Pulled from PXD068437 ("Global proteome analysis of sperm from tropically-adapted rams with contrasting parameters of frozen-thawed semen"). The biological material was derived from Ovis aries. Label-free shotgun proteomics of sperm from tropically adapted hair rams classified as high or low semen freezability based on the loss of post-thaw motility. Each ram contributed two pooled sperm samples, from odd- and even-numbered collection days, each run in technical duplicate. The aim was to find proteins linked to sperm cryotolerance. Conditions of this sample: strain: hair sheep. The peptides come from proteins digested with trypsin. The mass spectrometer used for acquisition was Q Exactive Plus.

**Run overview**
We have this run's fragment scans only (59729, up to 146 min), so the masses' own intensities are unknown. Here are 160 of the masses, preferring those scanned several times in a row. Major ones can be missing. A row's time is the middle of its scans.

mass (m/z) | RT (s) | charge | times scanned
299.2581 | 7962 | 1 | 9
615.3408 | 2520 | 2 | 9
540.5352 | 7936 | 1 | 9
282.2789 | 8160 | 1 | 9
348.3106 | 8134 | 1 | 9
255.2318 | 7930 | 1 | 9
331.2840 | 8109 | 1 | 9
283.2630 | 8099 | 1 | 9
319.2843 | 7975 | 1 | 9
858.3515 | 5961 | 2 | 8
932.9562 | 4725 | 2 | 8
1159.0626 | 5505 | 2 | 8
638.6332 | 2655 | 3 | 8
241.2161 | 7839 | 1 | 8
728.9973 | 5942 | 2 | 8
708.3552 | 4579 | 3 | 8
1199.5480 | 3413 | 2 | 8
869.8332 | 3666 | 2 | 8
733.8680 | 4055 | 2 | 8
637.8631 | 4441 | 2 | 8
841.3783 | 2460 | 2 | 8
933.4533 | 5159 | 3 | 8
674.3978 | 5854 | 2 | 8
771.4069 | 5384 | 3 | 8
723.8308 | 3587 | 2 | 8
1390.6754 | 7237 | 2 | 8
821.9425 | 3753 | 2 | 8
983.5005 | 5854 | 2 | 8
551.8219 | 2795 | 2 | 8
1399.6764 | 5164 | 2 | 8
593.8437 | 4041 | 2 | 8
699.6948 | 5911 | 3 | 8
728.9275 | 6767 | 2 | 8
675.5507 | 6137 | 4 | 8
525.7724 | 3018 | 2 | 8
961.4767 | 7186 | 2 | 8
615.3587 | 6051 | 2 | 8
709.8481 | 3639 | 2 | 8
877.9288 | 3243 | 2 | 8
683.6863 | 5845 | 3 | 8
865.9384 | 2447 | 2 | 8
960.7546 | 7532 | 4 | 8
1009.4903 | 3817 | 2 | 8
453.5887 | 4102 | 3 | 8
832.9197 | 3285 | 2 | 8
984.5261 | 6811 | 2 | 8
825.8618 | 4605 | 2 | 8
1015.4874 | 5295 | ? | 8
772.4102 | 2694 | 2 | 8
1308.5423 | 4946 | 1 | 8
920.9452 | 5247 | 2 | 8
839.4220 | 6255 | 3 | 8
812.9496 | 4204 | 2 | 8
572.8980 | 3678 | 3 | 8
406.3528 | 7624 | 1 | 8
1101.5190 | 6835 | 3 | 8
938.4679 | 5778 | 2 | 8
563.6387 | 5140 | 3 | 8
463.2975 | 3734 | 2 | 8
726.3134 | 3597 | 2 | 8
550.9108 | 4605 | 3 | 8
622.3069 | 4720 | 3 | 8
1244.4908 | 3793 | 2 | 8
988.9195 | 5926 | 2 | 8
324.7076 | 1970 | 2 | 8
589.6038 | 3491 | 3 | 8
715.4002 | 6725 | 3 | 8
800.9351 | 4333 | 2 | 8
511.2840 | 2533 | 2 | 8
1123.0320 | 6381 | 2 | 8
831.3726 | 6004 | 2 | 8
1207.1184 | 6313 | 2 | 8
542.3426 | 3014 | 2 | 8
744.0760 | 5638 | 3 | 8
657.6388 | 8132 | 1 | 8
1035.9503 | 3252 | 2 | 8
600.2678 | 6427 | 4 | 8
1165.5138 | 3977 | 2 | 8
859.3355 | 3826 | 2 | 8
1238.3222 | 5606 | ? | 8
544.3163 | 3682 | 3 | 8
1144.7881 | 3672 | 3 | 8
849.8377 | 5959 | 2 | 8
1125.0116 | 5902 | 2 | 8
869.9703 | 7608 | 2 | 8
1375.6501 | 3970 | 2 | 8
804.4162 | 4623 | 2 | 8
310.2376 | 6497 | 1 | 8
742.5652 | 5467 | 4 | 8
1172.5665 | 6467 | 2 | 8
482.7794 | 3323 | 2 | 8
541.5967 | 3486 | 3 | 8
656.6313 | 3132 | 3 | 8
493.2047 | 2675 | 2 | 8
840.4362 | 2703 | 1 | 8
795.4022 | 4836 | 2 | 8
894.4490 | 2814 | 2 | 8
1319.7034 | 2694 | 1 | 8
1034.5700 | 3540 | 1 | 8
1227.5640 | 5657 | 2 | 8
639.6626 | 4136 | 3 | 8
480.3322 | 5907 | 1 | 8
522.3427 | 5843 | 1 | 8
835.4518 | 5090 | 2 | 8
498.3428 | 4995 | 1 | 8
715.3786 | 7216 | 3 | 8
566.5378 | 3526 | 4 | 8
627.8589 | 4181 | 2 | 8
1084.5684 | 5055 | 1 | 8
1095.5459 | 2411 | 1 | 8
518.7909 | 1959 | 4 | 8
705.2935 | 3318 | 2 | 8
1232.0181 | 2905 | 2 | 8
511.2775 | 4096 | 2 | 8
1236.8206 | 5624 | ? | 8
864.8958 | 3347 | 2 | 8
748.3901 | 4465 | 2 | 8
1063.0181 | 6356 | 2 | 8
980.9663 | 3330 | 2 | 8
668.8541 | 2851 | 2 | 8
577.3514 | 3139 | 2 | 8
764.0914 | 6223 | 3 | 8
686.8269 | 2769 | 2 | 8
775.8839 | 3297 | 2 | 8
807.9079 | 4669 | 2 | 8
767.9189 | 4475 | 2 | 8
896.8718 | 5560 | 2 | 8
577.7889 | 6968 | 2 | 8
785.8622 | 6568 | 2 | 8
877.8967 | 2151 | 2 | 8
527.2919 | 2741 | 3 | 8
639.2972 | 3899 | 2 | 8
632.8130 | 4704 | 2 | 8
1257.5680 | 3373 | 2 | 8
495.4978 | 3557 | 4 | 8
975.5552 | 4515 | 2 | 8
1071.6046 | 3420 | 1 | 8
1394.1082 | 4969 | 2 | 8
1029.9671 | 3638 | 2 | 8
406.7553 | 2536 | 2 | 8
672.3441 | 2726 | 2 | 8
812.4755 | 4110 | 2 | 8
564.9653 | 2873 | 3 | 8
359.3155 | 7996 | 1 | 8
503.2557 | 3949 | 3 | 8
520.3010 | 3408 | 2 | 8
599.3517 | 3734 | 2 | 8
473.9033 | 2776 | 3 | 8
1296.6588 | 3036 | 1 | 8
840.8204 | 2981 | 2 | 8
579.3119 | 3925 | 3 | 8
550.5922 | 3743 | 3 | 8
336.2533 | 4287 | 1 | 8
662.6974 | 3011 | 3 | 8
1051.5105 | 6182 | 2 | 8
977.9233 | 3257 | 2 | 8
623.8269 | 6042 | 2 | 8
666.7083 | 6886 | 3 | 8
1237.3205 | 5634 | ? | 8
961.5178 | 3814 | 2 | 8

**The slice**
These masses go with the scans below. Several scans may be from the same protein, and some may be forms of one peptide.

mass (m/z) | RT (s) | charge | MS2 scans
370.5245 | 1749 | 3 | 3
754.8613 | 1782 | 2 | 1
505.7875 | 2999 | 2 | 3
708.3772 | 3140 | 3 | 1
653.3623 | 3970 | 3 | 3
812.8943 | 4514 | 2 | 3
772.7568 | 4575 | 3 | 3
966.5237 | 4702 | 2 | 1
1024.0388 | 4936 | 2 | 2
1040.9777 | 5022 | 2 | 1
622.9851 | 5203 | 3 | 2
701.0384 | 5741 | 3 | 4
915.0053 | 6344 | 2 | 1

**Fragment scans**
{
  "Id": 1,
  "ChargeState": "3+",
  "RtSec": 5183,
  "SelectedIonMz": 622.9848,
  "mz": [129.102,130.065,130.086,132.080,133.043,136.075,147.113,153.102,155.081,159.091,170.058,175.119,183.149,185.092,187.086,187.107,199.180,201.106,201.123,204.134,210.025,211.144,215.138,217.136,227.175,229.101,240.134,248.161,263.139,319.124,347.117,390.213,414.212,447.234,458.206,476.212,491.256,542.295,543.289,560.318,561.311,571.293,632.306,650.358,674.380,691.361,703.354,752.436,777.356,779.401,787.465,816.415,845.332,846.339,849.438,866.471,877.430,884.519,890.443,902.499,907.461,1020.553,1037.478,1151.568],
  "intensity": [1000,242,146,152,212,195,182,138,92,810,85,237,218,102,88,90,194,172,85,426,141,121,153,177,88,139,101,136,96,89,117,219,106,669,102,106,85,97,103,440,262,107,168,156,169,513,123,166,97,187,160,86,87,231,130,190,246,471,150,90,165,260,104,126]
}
Peak annotations: 147.113 y1, 204.134 y2, 390.213 y3, 447.234 y4, 560.318 y5, 691.361 y6, 877.430 y7, 129.102 y1-18, 130.086 y1-17, 187.107 y2-17, 543.289 y5-17, 414.212 int IGWG, 476.212 int PSFGS, 133.043 C(cam) immonium, 159.091 W immonium
Proposed sequence: LKPSFGSLC[Carbamidomethyl]WMIGWGK [0.99]
Protein: Probable threonine protease PRSS50 (JEQ12_008523, A0A835ZXE5)

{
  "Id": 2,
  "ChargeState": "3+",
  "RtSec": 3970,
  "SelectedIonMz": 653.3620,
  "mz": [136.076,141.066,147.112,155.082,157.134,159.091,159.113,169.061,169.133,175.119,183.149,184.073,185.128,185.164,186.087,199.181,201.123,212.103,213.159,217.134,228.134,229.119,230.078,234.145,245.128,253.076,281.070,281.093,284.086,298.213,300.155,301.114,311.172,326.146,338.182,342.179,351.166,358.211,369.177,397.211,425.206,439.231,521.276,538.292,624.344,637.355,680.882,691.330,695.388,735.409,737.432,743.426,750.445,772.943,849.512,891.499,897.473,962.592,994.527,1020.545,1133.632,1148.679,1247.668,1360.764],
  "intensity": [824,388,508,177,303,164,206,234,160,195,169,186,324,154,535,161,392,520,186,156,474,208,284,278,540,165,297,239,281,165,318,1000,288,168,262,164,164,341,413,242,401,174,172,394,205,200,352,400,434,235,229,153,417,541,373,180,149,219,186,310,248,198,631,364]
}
Peak annotations: 147.112 y1, 234.145 y2, 397.211 y3, 735.409 y6, 891.499 y7, 1020.545 y8, 1133.632 y9, 1247.668 y10, 624.344 y10^2, 1360.764 y11, 680.882 y11^2, 737.432 y12^2, 772.943 y13^2, 186.087 b2, 301.114 b3, 311.172 y5-17^2, 169.061 b2-17, 284.086 b3-17, 897.473 b16-18^2, 298.213 int IAL, 300.155 int DIA, 136.076 Y immonium
Proposed sequence: ANDIALLNLERPLQYSK [0.99]
Protein: Probable threonine protease PRSS50 (JEQ12_008523, A0A835ZXE5)

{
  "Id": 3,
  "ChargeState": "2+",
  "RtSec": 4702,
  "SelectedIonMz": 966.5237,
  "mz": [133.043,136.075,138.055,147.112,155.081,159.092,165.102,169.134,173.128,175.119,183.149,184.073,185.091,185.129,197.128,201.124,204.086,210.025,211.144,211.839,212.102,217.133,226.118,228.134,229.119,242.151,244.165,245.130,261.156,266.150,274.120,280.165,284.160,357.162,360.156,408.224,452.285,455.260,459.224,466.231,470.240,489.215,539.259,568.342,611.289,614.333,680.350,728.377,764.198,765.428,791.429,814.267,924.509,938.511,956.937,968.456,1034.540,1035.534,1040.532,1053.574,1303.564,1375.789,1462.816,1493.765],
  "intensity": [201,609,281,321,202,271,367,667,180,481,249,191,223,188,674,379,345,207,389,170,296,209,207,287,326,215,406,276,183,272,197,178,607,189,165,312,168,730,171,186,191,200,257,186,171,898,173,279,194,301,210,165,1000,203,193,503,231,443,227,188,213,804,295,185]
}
Peak annotations: 147.112 y1, 244.165 y2, 455.260 y4, 568.342 y5, 728.377 y6, 924.509 y8, 1375.789 y12, 1462.816 y13, 197.128 b2, 284.160 b3, 470.240 b4, 1035.534 y9-17, 266.150 b3-18, 539.259 b5-18, 169.134 a2, 357.162 int PVC[Carbamidomethyl], 452.285 int PLIQ, 133.043 C(cam) immonium, 159.092 W immonium
Proposed sequence: PVSWSPLIQPVC[Carbamidomethyl]LPNPK [0.99]
Protein: Probable threonine protease PRSS50 (JEQ12_008523, A0A835ZXE5)

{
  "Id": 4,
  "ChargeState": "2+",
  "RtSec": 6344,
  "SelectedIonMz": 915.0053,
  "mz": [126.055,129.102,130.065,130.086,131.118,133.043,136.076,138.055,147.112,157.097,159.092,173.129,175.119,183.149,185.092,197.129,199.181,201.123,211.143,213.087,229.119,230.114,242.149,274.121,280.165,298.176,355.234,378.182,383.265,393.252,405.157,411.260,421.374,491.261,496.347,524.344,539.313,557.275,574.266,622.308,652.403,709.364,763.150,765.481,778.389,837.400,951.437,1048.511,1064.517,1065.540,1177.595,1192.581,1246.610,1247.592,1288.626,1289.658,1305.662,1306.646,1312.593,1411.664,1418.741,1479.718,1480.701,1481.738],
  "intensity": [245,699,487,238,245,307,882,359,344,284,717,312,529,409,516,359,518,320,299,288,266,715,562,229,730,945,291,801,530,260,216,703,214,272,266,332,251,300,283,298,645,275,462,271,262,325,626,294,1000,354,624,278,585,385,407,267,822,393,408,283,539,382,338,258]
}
Peak annotations: 147.112 y1, 378.182 y3, 491.261 y4, 622.308 y5, 837.400 y7, 951.437 y8, 1064.517 y9, 1177.595 y10, 1305.662 y11, 1418.741 y12, 211.143 b2, 298.176 b3, 411.260 b4, 524.344 b5, 652.403 b6, 765.481 b7, 129.102 y1-18, 130.086 y1-17, 201.123 y2-17, 1288.626 y11-17, 280.165 b3-18, 393.252 b4-18, 183.149 a2, 383.265 a4, 496.347 a5, 157.097 int PS-28, 185.092 int PS, 242.149 int IQ, 274.121 int IC[Carbamidomethyl], 355.234 int LIQ, 133.043 C(cam) immonium
Proposed sequence: IPSLIQIINSQMIC[Carbamidomethyl]AK [0.99]
Protein: Probable threonine protease PRSS50 (JEQ12_008523, A0A835ZXE5)

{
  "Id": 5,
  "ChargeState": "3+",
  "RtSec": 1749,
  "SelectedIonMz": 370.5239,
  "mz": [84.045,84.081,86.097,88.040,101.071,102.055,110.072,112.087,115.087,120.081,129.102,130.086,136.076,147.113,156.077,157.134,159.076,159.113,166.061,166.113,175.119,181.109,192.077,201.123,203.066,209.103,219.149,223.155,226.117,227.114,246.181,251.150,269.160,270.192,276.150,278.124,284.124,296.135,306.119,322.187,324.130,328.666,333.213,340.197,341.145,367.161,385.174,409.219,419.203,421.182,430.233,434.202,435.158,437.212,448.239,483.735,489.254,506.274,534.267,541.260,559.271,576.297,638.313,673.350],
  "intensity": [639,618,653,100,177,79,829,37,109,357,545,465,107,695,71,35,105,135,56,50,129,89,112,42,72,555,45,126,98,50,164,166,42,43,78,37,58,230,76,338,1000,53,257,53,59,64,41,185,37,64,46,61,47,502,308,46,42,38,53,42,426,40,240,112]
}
Peak annotations: 147.113 y1, 246.181 y2, 159.113 y3^2, 430.233 b4, 559.271 b5, 129.102 y1-18, 130.086 y1-17, 541.260 b5-18, 84.045 E-18 immonium, 84.081 K-17 immonium, 102.055 E immonium
Proposed sequence: KATEESM[Oxidation]AVK [0.45]
Protein: KIAA0408 (KIAA0408, A0AC11EUK5), if the peptide is right

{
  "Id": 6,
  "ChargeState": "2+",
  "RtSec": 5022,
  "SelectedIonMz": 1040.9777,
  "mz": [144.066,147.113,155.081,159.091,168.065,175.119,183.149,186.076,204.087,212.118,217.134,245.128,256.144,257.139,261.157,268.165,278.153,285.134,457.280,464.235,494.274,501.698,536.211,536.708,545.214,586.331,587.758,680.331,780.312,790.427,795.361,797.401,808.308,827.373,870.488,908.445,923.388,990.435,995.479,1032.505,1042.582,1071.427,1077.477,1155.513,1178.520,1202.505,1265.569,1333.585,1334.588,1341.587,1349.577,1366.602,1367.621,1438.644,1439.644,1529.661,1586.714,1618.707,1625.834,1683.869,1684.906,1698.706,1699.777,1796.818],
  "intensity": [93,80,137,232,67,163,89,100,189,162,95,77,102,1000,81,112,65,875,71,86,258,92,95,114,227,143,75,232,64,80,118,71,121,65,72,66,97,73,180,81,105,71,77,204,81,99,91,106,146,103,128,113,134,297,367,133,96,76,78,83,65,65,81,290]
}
Peak annotations: 147.113 y1, 278.153 y2, 464.235 y3, 827.373 y6, 990.435 y7, 1077.477 y8, 1178.520 y9, 1265.569 y10, 1366.602 y11, 1529.661 y12, 1699.777 y14, 1796.818 y15, 285.134 b2, 1349.577 y11-17, 257.139 a2, 268.165 int PGI, 159.091 W immonium
Proposed sequence: HFPGIYTSTSYFTDWMK [0.99]
Protein: Probable threonine protease PRSS50 (JEQ12_008523, A0A835ZXE5)

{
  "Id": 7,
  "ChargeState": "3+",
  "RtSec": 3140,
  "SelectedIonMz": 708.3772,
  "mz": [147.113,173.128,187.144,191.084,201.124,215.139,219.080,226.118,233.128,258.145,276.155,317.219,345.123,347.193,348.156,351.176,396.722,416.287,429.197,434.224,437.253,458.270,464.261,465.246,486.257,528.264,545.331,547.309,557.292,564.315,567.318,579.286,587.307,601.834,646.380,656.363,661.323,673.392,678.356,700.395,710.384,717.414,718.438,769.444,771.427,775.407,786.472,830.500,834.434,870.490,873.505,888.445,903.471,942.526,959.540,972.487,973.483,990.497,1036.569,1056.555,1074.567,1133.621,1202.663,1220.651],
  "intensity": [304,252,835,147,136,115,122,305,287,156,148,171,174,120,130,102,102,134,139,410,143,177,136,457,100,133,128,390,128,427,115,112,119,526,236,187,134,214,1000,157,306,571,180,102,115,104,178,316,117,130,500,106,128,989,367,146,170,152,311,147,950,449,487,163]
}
Peak annotations: 147.113 y1, 317.219 y3, 416.287 y4, 545.331 y5, 673.392 y6, 786.472 y7, 873.505 y8, 437.253 y8^2, 1036.569 y9, 1133.621 y10, 567.318 y10^2, 1220.651 y11, 465.246 b4, 233.128 b4^2, 564.315 b5, 678.356 b6, 775.407 b7, 903.471 b8, 990.497 b9, 656.363 y6-17, 769.444 y7-17, 661.323 b6-17, 972.487 b9-18, 973.483 b9-17, 173.128 int SL-28, 201.124 int SL, 226.118 int PQ, 348.156 int SPY, 351.176 int HVN, 464.261 int IHVN
Proposed sequence: VDIHVNPQSPYSLQEVAVK [0.99]
Protein: Probable threonine protease PRSS50 (JEQ12_008523, A0A835ZXE5)
Apparently also in the isolation window: TLKDEIAVLSAEK, charge 2, m/z 708.90; its peaks: 215.139 b2, 276.155 y2, 347.193 y3, 434.224 y4, 547.309 y5, 587.307 b5, 646.380 y6, 717.414 y7, 771.427 b7, 830.500 y8, 870.490 b8, 959.540 y9, 1074.567 y10, 1202.663 y11

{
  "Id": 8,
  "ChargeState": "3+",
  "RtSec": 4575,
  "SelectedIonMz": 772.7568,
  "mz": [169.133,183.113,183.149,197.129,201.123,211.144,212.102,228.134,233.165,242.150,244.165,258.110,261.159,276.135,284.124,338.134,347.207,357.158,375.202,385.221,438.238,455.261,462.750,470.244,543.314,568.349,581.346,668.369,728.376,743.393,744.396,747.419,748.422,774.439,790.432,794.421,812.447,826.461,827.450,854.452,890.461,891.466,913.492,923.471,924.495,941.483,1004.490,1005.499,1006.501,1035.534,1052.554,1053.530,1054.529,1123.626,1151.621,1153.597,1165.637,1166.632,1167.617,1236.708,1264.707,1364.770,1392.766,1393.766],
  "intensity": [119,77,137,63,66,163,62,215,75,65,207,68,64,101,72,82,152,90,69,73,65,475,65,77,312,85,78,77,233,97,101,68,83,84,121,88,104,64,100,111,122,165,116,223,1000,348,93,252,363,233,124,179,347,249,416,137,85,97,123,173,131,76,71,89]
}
Against scan 3, the neutral mass is about 384.22 Da heavier. Shared peaks include that scan's y2, y4, y5, y6 and y8. Moved by the same mass: scan 3's b2 to 581.346 (b5 here), b3 to 668.369 (b6 here), b4 to 854.452 (b7 here).
Peak annotations: 244.165 y2, 455.261 y4, 228.134 y4^2, 568.349 y5, 728.376 y6, 827.450 y7, 924.495 y8, 462.750 y8^2, 1052.554 y9, 1165.637 y10, 385.221 b3, 581.346 b5, 668.369 b6, 854.452 b7, 941.483 b8, 1151.621 b10, 1264.707 b11, 1392.766 b12, 438.238 y4-17, 1035.534 y9-17, 923.471 b8-18, 826.461 a7, 913.492 a8, 1123.626 a10, 1236.708 a11, 1364.770 a12, 169.133 int PV-28, 183.149 int PL-28, 197.129 int PV, 211.144 int PL, 212.102 int PN, 242.150 int IQ, 357.158 int PVC[Carbamidomethyl], 470.244 int PVC[Carbamidomethyl]L, 1166.632 y10 isotope, 1393.766 b12 isotope
Proposed sequence: LRDPVSWSPLIQPVC[Carbamidomethyl]LPNPK [0.99]
Protein: Probable threonine protease PRSS50 (JEQ12_008523, A0A835ZXE5)

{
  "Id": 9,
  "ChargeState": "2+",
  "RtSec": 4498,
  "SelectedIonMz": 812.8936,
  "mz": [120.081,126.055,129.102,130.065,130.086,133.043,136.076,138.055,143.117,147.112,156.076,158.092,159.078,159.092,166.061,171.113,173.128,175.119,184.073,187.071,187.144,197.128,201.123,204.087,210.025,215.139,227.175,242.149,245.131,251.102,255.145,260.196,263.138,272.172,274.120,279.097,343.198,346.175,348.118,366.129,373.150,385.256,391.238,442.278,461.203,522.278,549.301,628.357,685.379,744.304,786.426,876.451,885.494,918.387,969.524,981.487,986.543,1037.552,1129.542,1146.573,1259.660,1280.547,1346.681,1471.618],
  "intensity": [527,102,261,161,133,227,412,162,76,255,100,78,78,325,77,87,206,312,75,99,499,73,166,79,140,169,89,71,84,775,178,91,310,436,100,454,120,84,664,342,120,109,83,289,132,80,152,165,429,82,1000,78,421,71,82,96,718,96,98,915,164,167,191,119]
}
Peak annotations: 175.119 y1, 272.172 y2, 385.256 y3, 442.278 y4, 628.357 y5, 685.379 y6, 786.426 y7, 885.494 y8, 986.543 y9, 1146.573 y10, 1259.660 y11, 1346.681 y12, 279.097 b2, 366.129 b3, 158.092 y1-17, 255.145 y2-17, 969.524 y9-17, 1129.542 y10-17, 348.118 b3-18, 461.203 b4-18, 251.102 a2, 143.117 int GL-28, 159.078 int TG, 171.113 int GL, 173.128 int SL-28, 201.123 int SL, 274.120 int LC[Carbamidomethyl], 133.043 C(cam) immonium, 136.076 Y immonium, 159.092 W immonium
Proposed sequence: DYSLC[Carbamidomethyl]TVTGWGLPR [0.99]
Protein: Probable threonine protease PRSS50 (JEQ12_008523, A0A835ZXE5)

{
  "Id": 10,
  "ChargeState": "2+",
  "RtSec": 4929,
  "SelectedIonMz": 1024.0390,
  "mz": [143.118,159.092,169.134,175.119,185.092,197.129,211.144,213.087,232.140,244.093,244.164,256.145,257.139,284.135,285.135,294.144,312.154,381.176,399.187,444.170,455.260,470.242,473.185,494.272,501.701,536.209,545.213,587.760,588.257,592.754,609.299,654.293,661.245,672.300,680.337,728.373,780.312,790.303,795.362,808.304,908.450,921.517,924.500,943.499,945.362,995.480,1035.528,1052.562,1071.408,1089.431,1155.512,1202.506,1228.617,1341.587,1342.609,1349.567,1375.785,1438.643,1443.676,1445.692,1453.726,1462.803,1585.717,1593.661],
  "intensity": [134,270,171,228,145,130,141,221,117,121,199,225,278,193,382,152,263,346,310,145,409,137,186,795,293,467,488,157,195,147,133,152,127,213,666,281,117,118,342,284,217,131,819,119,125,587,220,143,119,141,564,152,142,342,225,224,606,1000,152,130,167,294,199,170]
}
Compared with scan 3, the neutral mass is about 115.03 Da heavier. Shared peaks include scan 3's y2, y4, y6, y8, y12 and y13. Shifted by that mass: scan 3's b2 to 312.154 (b3 here), b3 to 399.187 (b4 here).
Peak annotations: 244.164 y2, 455.260 y4, 728.373 y6, 924.500 y8, 1052.562 y9, 1375.785 y12, 1462.803 y13, 213.087 b2, 312.154 b3, 399.187 b4, 672.300 b6, 1035.528 y9-17, 294.144 b3-18, 381.176 b4-18, 654.293 b6-18, 185.092 a2, 470.242 int PVSW, 159.092 W immonium
Proposed sequence: DPVSWSPLIQPVC[Carbamidomethyl]LPNPK [0.99]
Protein: Probable threonine protease PRSS50 (JEQ12_008523, A0A835ZXE5)

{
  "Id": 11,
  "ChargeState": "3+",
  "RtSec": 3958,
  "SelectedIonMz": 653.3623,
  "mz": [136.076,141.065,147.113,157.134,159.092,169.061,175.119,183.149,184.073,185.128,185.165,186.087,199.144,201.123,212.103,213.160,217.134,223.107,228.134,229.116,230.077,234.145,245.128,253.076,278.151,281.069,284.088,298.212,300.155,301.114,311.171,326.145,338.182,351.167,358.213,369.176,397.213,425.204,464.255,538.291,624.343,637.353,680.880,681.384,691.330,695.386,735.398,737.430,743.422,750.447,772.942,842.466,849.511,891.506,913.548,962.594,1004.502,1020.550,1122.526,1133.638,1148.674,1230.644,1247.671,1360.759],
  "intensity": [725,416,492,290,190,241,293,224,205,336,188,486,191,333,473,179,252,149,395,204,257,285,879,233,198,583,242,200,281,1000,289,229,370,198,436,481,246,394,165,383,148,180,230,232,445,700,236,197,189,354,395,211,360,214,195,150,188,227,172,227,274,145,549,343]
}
The same precursor as scan 2 and at about the same time. Shared peaks include scan 2's y8, y9, y10, y10^2, y11, y11^2, y12^2 and y13^2.
Peak annotations: 147.113 y1, 234.145 y2, 397.213 y3, 735.398 y6, 891.506 y7, 1020.550 y8, 1133.638 y9, 1247.671 y10, 624.343 y10^2, 1360.759 y11, 680.880 y11^2, 737.430 y12^2, 772.942 y13^2, 186.087 b2, 301.114 b3, 311.171 y5-17^2, 1230.644 y10-17, 169.061 b2-17, 284.088 b3-17, 298.212 int IAL, 300.155 int DIA, 136.076 Y immonium, 681.384 y11^2 isotope
Proposed sequence: ANDIALLNLERPLQYSK [0.99]
Protein: Probable threonine protease PRSS50 (JEQ12_008523, A0A835ZXE5)

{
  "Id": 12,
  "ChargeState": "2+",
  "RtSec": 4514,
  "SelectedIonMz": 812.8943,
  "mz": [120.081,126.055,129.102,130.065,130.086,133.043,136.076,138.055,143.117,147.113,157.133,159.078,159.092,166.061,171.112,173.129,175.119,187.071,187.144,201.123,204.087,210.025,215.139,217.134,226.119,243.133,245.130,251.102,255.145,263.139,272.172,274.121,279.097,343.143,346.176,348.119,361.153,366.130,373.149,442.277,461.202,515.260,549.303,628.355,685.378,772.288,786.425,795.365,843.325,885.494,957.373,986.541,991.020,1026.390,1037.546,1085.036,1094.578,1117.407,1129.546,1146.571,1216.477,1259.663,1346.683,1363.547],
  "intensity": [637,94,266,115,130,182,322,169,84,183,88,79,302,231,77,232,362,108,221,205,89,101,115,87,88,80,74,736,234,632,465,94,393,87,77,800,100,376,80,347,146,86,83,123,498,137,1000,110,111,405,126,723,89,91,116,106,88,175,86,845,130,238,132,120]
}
Same precursor as scan 9 and at about the same time. The peaks in common include that scan's y5, y6, y7, y8, y9, y10, y11 and y12.
Peak annotations: 175.119 y1, 272.172 y2, 442.277 y4, 628.355 y5, 685.378 y6, 786.425 y7, 885.494 y8, 986.541 y9, 1146.571 y10, 1259.663 y11, 1346.683 y12, 279.097 b2, 366.130 b3, 255.145 y2-17, 1129.546 y10-17, 348.119 b3-18, 461.202 b4-18, 251.102 a2, 143.117 int GL-28, 159.078 int TG, 171.112 int GL, 173.129 int SL-28, 201.123 int SL, 274.121 int LC[Carbamidomethyl], 343.143 int SLC[Carbamidomethyl]-18, 361.153 int SLC[Carbamidomethyl], 133.043 C(cam) immonium, 136.076 Y immonium, 159.092 W immonium
Proposed sequence: DYSLC[Carbamidomethyl]TVTGWGLPR [0.99]
Protein: Probable threonine protease PRSS50 (JEQ12_008523, A0A835ZXE5)

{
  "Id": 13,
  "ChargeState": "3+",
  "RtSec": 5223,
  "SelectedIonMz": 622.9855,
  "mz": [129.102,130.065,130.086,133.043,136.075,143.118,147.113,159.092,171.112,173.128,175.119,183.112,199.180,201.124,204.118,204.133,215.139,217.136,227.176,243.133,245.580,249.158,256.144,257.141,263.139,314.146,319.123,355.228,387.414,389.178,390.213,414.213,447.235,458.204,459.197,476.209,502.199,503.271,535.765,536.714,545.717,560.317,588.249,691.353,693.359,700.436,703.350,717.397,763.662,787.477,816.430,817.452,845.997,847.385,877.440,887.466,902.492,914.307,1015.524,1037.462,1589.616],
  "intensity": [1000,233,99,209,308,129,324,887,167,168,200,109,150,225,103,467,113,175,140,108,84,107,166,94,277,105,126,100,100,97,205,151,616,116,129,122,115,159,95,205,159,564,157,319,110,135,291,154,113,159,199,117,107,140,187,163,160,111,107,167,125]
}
The same precursor as scan 1. Shared peaks include that scan's y1, y2, y3, y4, y5, y6 and y7.
Peak annotations: 147.113 y1, 204.133 y2, 390.213 y3, 447.235 y4, 560.317 y5, 691.353 y6, 877.440 y7, 1037.462 y8, 717.397 b7, 129.102 y1-18, 130.086 y1-17, 389.178 int PSFG, 414.213 int IGWG, 133.043 C(cam) immonium, 159.092 W immonium
Proposed sequence: LKPSFGSLC[Carbamidomethyl]WMIGWGK [0.99]
Protein: Probable threonine protease PRSS50 (JEQ12_008523, A0A835ZXE5)

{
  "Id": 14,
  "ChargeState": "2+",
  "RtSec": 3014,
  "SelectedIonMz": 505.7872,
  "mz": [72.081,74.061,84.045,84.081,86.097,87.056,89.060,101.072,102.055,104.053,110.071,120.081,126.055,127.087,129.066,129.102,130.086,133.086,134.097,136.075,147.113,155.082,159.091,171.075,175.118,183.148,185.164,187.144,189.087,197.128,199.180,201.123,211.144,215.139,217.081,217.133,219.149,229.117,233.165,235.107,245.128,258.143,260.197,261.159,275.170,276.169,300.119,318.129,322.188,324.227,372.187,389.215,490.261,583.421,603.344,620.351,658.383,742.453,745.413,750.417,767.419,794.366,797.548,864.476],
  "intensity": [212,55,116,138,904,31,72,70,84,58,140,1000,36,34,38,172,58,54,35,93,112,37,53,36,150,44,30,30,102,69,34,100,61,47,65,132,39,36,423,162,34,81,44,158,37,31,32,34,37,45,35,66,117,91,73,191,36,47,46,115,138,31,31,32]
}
Peak annotations: 147.113 y1, 275.170 y2, 389.215 y3, 490.261 y4, 603.344 y5, 750.417 y6, 261.159 b2, 129.102 y1-18, 130.086 y1-17, 258.143 y2-17, 372.187 y3-17, 233.165 a2, 187.144 int LT-28, 197.128 int LT-18, 215.139 int LT, 74.061 T immonium, 84.045 Q-17 immonium, 84.081 K-17 immonium, 86.097 L/I immonium, 87.056 N immonium, 101.072 Q immonium, 120.081 F immonium
Proposed sequence: FLFLTNQK [0.99]
Protein: Probable threonine protease PRSS50 (JEQ12_008523, A0A835ZXE5)

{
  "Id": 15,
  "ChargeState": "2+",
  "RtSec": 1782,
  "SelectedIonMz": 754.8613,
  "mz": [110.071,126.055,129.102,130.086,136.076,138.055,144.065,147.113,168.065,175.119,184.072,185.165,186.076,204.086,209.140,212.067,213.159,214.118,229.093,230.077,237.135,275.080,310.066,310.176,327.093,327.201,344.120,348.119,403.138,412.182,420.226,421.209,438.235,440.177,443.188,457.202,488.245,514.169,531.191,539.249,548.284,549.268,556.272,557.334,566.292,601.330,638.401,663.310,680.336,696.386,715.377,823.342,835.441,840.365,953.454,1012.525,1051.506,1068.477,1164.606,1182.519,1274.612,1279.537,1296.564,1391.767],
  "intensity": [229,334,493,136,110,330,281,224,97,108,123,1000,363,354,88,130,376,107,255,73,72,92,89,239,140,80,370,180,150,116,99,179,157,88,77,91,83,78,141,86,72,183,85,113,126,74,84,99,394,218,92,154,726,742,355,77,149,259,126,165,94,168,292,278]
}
Peak annotations: 147.113 y1, 310.176 y2, 438.235 y3, 566.292 y4, 680.336 y5, 840.365 y6, 953.454 y7, 1068.477 y8, 1182.519 y9, 1296.564 y10, 213.159 b2, 327.201 b3, 556.272 b5, 129.102 y1-18, 130.086 y1-17, 420.226 y3-18, 421.209 y3-17, 548.284 y4-18, 549.268 y4-17, 663.310 y5-17, 823.342 y6-17, 1279.537 y10-17, 539.249 b5-17, 185.165 a2, 214.118 int VN, 229.093 int NN, 230.077 int ND, 275.080 int C[Carbamidomethyl]N, 344.120 int NND, 403.138 int C[Carbamidomethyl]NQ, 443.188 int VNND, 457.202 int NNDI, 136.076 Y immonium
Proposed sequence: IVNNDIC[Carbamidomethyl]NQQYK [0.99]
Protein: Probable threonine protease PRSS50 (JEQ12_008523, A0A835ZXE5)

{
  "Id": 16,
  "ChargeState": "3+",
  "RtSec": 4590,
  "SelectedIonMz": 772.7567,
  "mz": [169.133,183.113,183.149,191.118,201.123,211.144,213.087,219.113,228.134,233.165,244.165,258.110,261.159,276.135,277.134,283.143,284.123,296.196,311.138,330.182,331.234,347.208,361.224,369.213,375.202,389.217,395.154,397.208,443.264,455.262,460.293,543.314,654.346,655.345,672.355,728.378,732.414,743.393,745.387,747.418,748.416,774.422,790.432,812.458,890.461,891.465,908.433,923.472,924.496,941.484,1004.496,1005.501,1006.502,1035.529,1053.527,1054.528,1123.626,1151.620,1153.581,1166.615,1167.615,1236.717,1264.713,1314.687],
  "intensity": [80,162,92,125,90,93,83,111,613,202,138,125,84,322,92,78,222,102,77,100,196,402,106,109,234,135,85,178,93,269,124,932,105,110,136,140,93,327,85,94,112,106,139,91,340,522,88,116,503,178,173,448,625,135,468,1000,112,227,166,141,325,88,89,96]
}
The same precursor as scan 8 and at about the same time. The peaks in common include scan 8's b8, b10, b11, y2, y4, y4^2, y6 and y8.
Peak annotations: 244.165 y2, 455.262 y4, 228.134 y4^2, 728.378 y6, 924.496 y8, 941.484 b8, 1151.620 b10, 1264.713 b11, 1035.529 y9-17, 923.472 b8-18, 1123.626 a10, 1236.717 a11
Proposed sequence: LRDPVSWSPLIQPVC[Carbamidomethyl]LPNPK [0.90]
Protein: Probable threonine protease PRSS50 (JEQ12_008523, A0A835ZXE5)

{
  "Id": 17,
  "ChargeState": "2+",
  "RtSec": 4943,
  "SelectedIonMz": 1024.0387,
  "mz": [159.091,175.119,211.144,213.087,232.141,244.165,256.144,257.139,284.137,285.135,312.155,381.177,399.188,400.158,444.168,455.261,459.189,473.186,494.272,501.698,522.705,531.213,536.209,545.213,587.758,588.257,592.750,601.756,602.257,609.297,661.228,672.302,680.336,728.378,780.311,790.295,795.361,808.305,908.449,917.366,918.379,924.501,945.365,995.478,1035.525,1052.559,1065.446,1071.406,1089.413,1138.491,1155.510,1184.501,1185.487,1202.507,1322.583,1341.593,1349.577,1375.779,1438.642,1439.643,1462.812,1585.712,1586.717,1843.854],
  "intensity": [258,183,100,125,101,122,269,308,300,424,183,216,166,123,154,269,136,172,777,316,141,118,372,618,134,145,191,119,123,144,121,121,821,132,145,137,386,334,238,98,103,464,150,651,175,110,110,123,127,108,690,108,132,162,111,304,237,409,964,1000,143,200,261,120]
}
Same precursor as scan 10 and at about the same time. The peaks in common include scan 10's b6, y2, y4, y6, y8, y9, y12 and y13.
Peak annotations: 244.165 y2, 455.261 y4, 728.378 y6, 924.501 y8, 1052.559 y9, 1375.779 y12, 1462.812 y13, 213.087 b2, 312.155 b3, 399.188 b4, 672.302 b6, 1035.525 y9-17, 381.177 b4-18, 159.091 W immonium
Proposed sequence: DPVSWSPLIQPVC[Carbamidomethyl]LPNPK [0.99]
Protein: Probable threonine protease PRSS50 (JEQ12_008523, A0A835ZXE5)

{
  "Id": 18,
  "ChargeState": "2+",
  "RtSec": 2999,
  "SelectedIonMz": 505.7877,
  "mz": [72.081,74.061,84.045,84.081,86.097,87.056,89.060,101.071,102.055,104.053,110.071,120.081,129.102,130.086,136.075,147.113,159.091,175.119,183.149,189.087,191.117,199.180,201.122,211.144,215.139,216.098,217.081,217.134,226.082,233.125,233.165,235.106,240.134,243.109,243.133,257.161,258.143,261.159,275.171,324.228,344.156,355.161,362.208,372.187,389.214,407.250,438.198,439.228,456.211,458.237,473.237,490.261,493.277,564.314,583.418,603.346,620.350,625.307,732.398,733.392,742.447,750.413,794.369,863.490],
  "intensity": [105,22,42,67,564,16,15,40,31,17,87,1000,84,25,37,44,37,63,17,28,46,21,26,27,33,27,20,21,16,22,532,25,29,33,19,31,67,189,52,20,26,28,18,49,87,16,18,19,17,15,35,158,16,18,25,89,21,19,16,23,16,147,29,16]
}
Same precursor as scan 14 and at about the same time. Shared peaks include that scan's b2, y1, y2, y3, y4, y5 and y6.
Peak annotations: 147.113 y1, 275.171 y2, 389.214 y3, 490.261 y4, 603.346 y5, 750.413 y6, 863.490 y7, 261.159 b2, 129.102 y1-18, 130.086 y1-17, 257.161 y2-18, 258.143 y2-17, 372.187 y3-17, 473.237 y4-17, 732.398 y6-18, 733.392 y6-17, 233.165 a2, 215.139 int LT, 216.098 int TN, 243.109 int NQ, 344.156 int TNQ, 362.208 int FLT, 74.061 T immonium, 84.045 Q-17 immonium, 84.081 K-17 immonium, 86.097 L/I immonium, 87.056 N immonium, 101.071 Q immonium, 120.081 F immonium
Proposed sequence: FLFLTNQK [0.99]
Protein: Probable threonine protease PRSS50 (JEQ12_008523, A0A835ZXE5)

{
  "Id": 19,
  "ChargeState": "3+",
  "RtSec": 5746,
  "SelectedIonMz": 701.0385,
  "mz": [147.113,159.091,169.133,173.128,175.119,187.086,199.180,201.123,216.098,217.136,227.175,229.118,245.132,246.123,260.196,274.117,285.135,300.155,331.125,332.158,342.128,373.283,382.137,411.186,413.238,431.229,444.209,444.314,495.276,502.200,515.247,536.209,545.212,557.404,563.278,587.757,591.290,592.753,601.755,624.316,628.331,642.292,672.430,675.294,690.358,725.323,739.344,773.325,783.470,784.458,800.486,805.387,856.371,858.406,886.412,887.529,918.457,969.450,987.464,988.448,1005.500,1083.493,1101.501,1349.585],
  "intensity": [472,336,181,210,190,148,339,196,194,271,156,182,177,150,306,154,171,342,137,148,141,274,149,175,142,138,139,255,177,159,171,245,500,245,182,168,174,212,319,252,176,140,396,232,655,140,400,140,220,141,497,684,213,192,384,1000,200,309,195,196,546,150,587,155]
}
Peak annotations: 147.113 y1, 260.196 y2, 373.283 y3, 444.314 y4, 557.404 y5, 672.430 y6, 800.486 y7, 887.529 y8, 245.132 b2, 495.276 b4, 624.316 b5, 739.344 b6, 886.412 b7, 987.464 b8, 1101.501 b9, 783.470 y7-17, 969.450 b8-18, 1083.493 b9-18, 217.136 a2, 300.155 int DLA, 331.125 int SQD, 382.137 int HED, 413.238 int DLAL, 444.209 int LSQD
Proposed sequence: IMIHEDFTNLSQDLALLK [0.99]
Protein: Probable threonine protease PRSS50 (JEQ12_008523, A0A835ZXE5)

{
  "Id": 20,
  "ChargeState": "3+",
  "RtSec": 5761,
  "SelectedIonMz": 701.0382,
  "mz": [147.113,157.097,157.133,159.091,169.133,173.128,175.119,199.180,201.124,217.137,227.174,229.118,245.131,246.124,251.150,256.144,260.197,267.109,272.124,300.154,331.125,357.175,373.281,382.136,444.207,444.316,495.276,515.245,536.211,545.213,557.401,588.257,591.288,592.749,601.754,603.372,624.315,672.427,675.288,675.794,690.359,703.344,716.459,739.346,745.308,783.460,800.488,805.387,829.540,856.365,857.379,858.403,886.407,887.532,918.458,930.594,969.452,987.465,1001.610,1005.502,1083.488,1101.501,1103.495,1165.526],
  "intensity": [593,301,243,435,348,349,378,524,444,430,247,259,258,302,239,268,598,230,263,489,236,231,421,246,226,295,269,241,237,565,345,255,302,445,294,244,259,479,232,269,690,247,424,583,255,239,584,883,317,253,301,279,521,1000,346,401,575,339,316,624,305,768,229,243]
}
The same precursor as scan 19 and at about the same time. Recurring here: scan 19's y1, y2, y3, y4, y5, y6, y7 and y8.
Peak annotations: 147.113 y1, 260.197 y2, 373.281 y3, 444.316 y4, 557.401 y5, 672.427 y6, 800.488 y7, 887.532 y8, 245.131 b2, 495.276 b4, 624.315 b5, 739.346 b6, 886.407 b7, 987.465 b8, 1101.501 b9, 783.460 y7-17, 969.452 b8-18, 1083.488 b9-18, 217.137 a2, 300.154 int DLA, 331.125 int SQD, 357.175 int QDL, 382.136 int HED, 444.207 int LSQD
Proposed sequence: IMIHEDFTNLSQDLALLK [0.99]
Protein: Probable threonine protease PRSS50 (JEQ12_008523, A0A835ZXE5)
Apparently also in the isolation window: GVDEATIIEILTK, charge 2, m/z 701.39; its peaks: 157.097 b2, 272.124 b3, 603.372 y5, 716.459 y6, 829.540 y7

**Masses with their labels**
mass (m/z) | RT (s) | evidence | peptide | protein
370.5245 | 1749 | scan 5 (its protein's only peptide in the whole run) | KATEESM[Oxidation]AVK (only a guess) | KIAA0408 (A0AC11EUK5), if the peptide is right (rests on one peptide)
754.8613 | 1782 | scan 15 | IVNNDIC[Carbamidomethyl]NQQYK | Probable threonine protease PRSS50 (A0A835ZXE5)
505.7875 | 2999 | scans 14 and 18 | FLFLTNQK | Probable threonine protease PRSS50 (A0A835ZXE5)
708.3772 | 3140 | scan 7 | VDIHVNPQSPYSLQEVAVK | Probable threonine protease PRSS50 (A0A835ZXE5)
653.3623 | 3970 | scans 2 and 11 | ANDIALLNLERPLQYSK | Probable threonine protease PRSS50 (A0A835ZXE5)
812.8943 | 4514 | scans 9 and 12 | DYSLC[Carbamidomethyl]TVTGWGLPR | Probable threonine protease PRSS50 (A0A835ZXE5)
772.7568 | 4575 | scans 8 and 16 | LRDPVSWSPLIQPVC[Carbamidomethyl]LPNPK | Probable threonine protease PRSS50 (A0A835ZXE5)
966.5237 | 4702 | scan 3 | PVSWSPLIQPVC[Carbamidomethyl]LPNPK | Probable threonine protease PRSS50 (A0A835ZXE5)
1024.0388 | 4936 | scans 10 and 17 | DPVSWSPLIQPVC[Carbamidomethyl]LPNPK | Probable threonine protease PRSS50 (A0A835ZXE5)
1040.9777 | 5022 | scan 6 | HFPGIYTSTSYFTDWMK | Probable threonine protease PRSS50 (A0A835ZXE5)
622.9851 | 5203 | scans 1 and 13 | LKPSFGSLC[Carbamidomethyl]WMIGWGK | Probable threonine protease PRSS50 (A0A835ZXE5)
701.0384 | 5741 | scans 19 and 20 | IMIHEDFTNLSQDLALLK | Probable threonine protease PRSS50 (A0A835ZXE5)
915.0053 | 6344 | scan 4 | IPSLIQIINSQMIC[Carbamidomethyl]AK | Probable threonine protease PRSS50 (A0A835ZXE5)

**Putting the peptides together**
- Scans 1, 2, 3, 4, 6, 7, 8, 9, 10, 11, 12, 13, 14, 15, 16, 17, 18, 19 and 20: 12 peptides of Probable threonine protease PRSS50 (JEQ12_008523, A0A835ZXE5). These scans cover residues 734-826, 877-893, 1063-1079, 1095-1108 and 1142-1157 of its 1242 residues.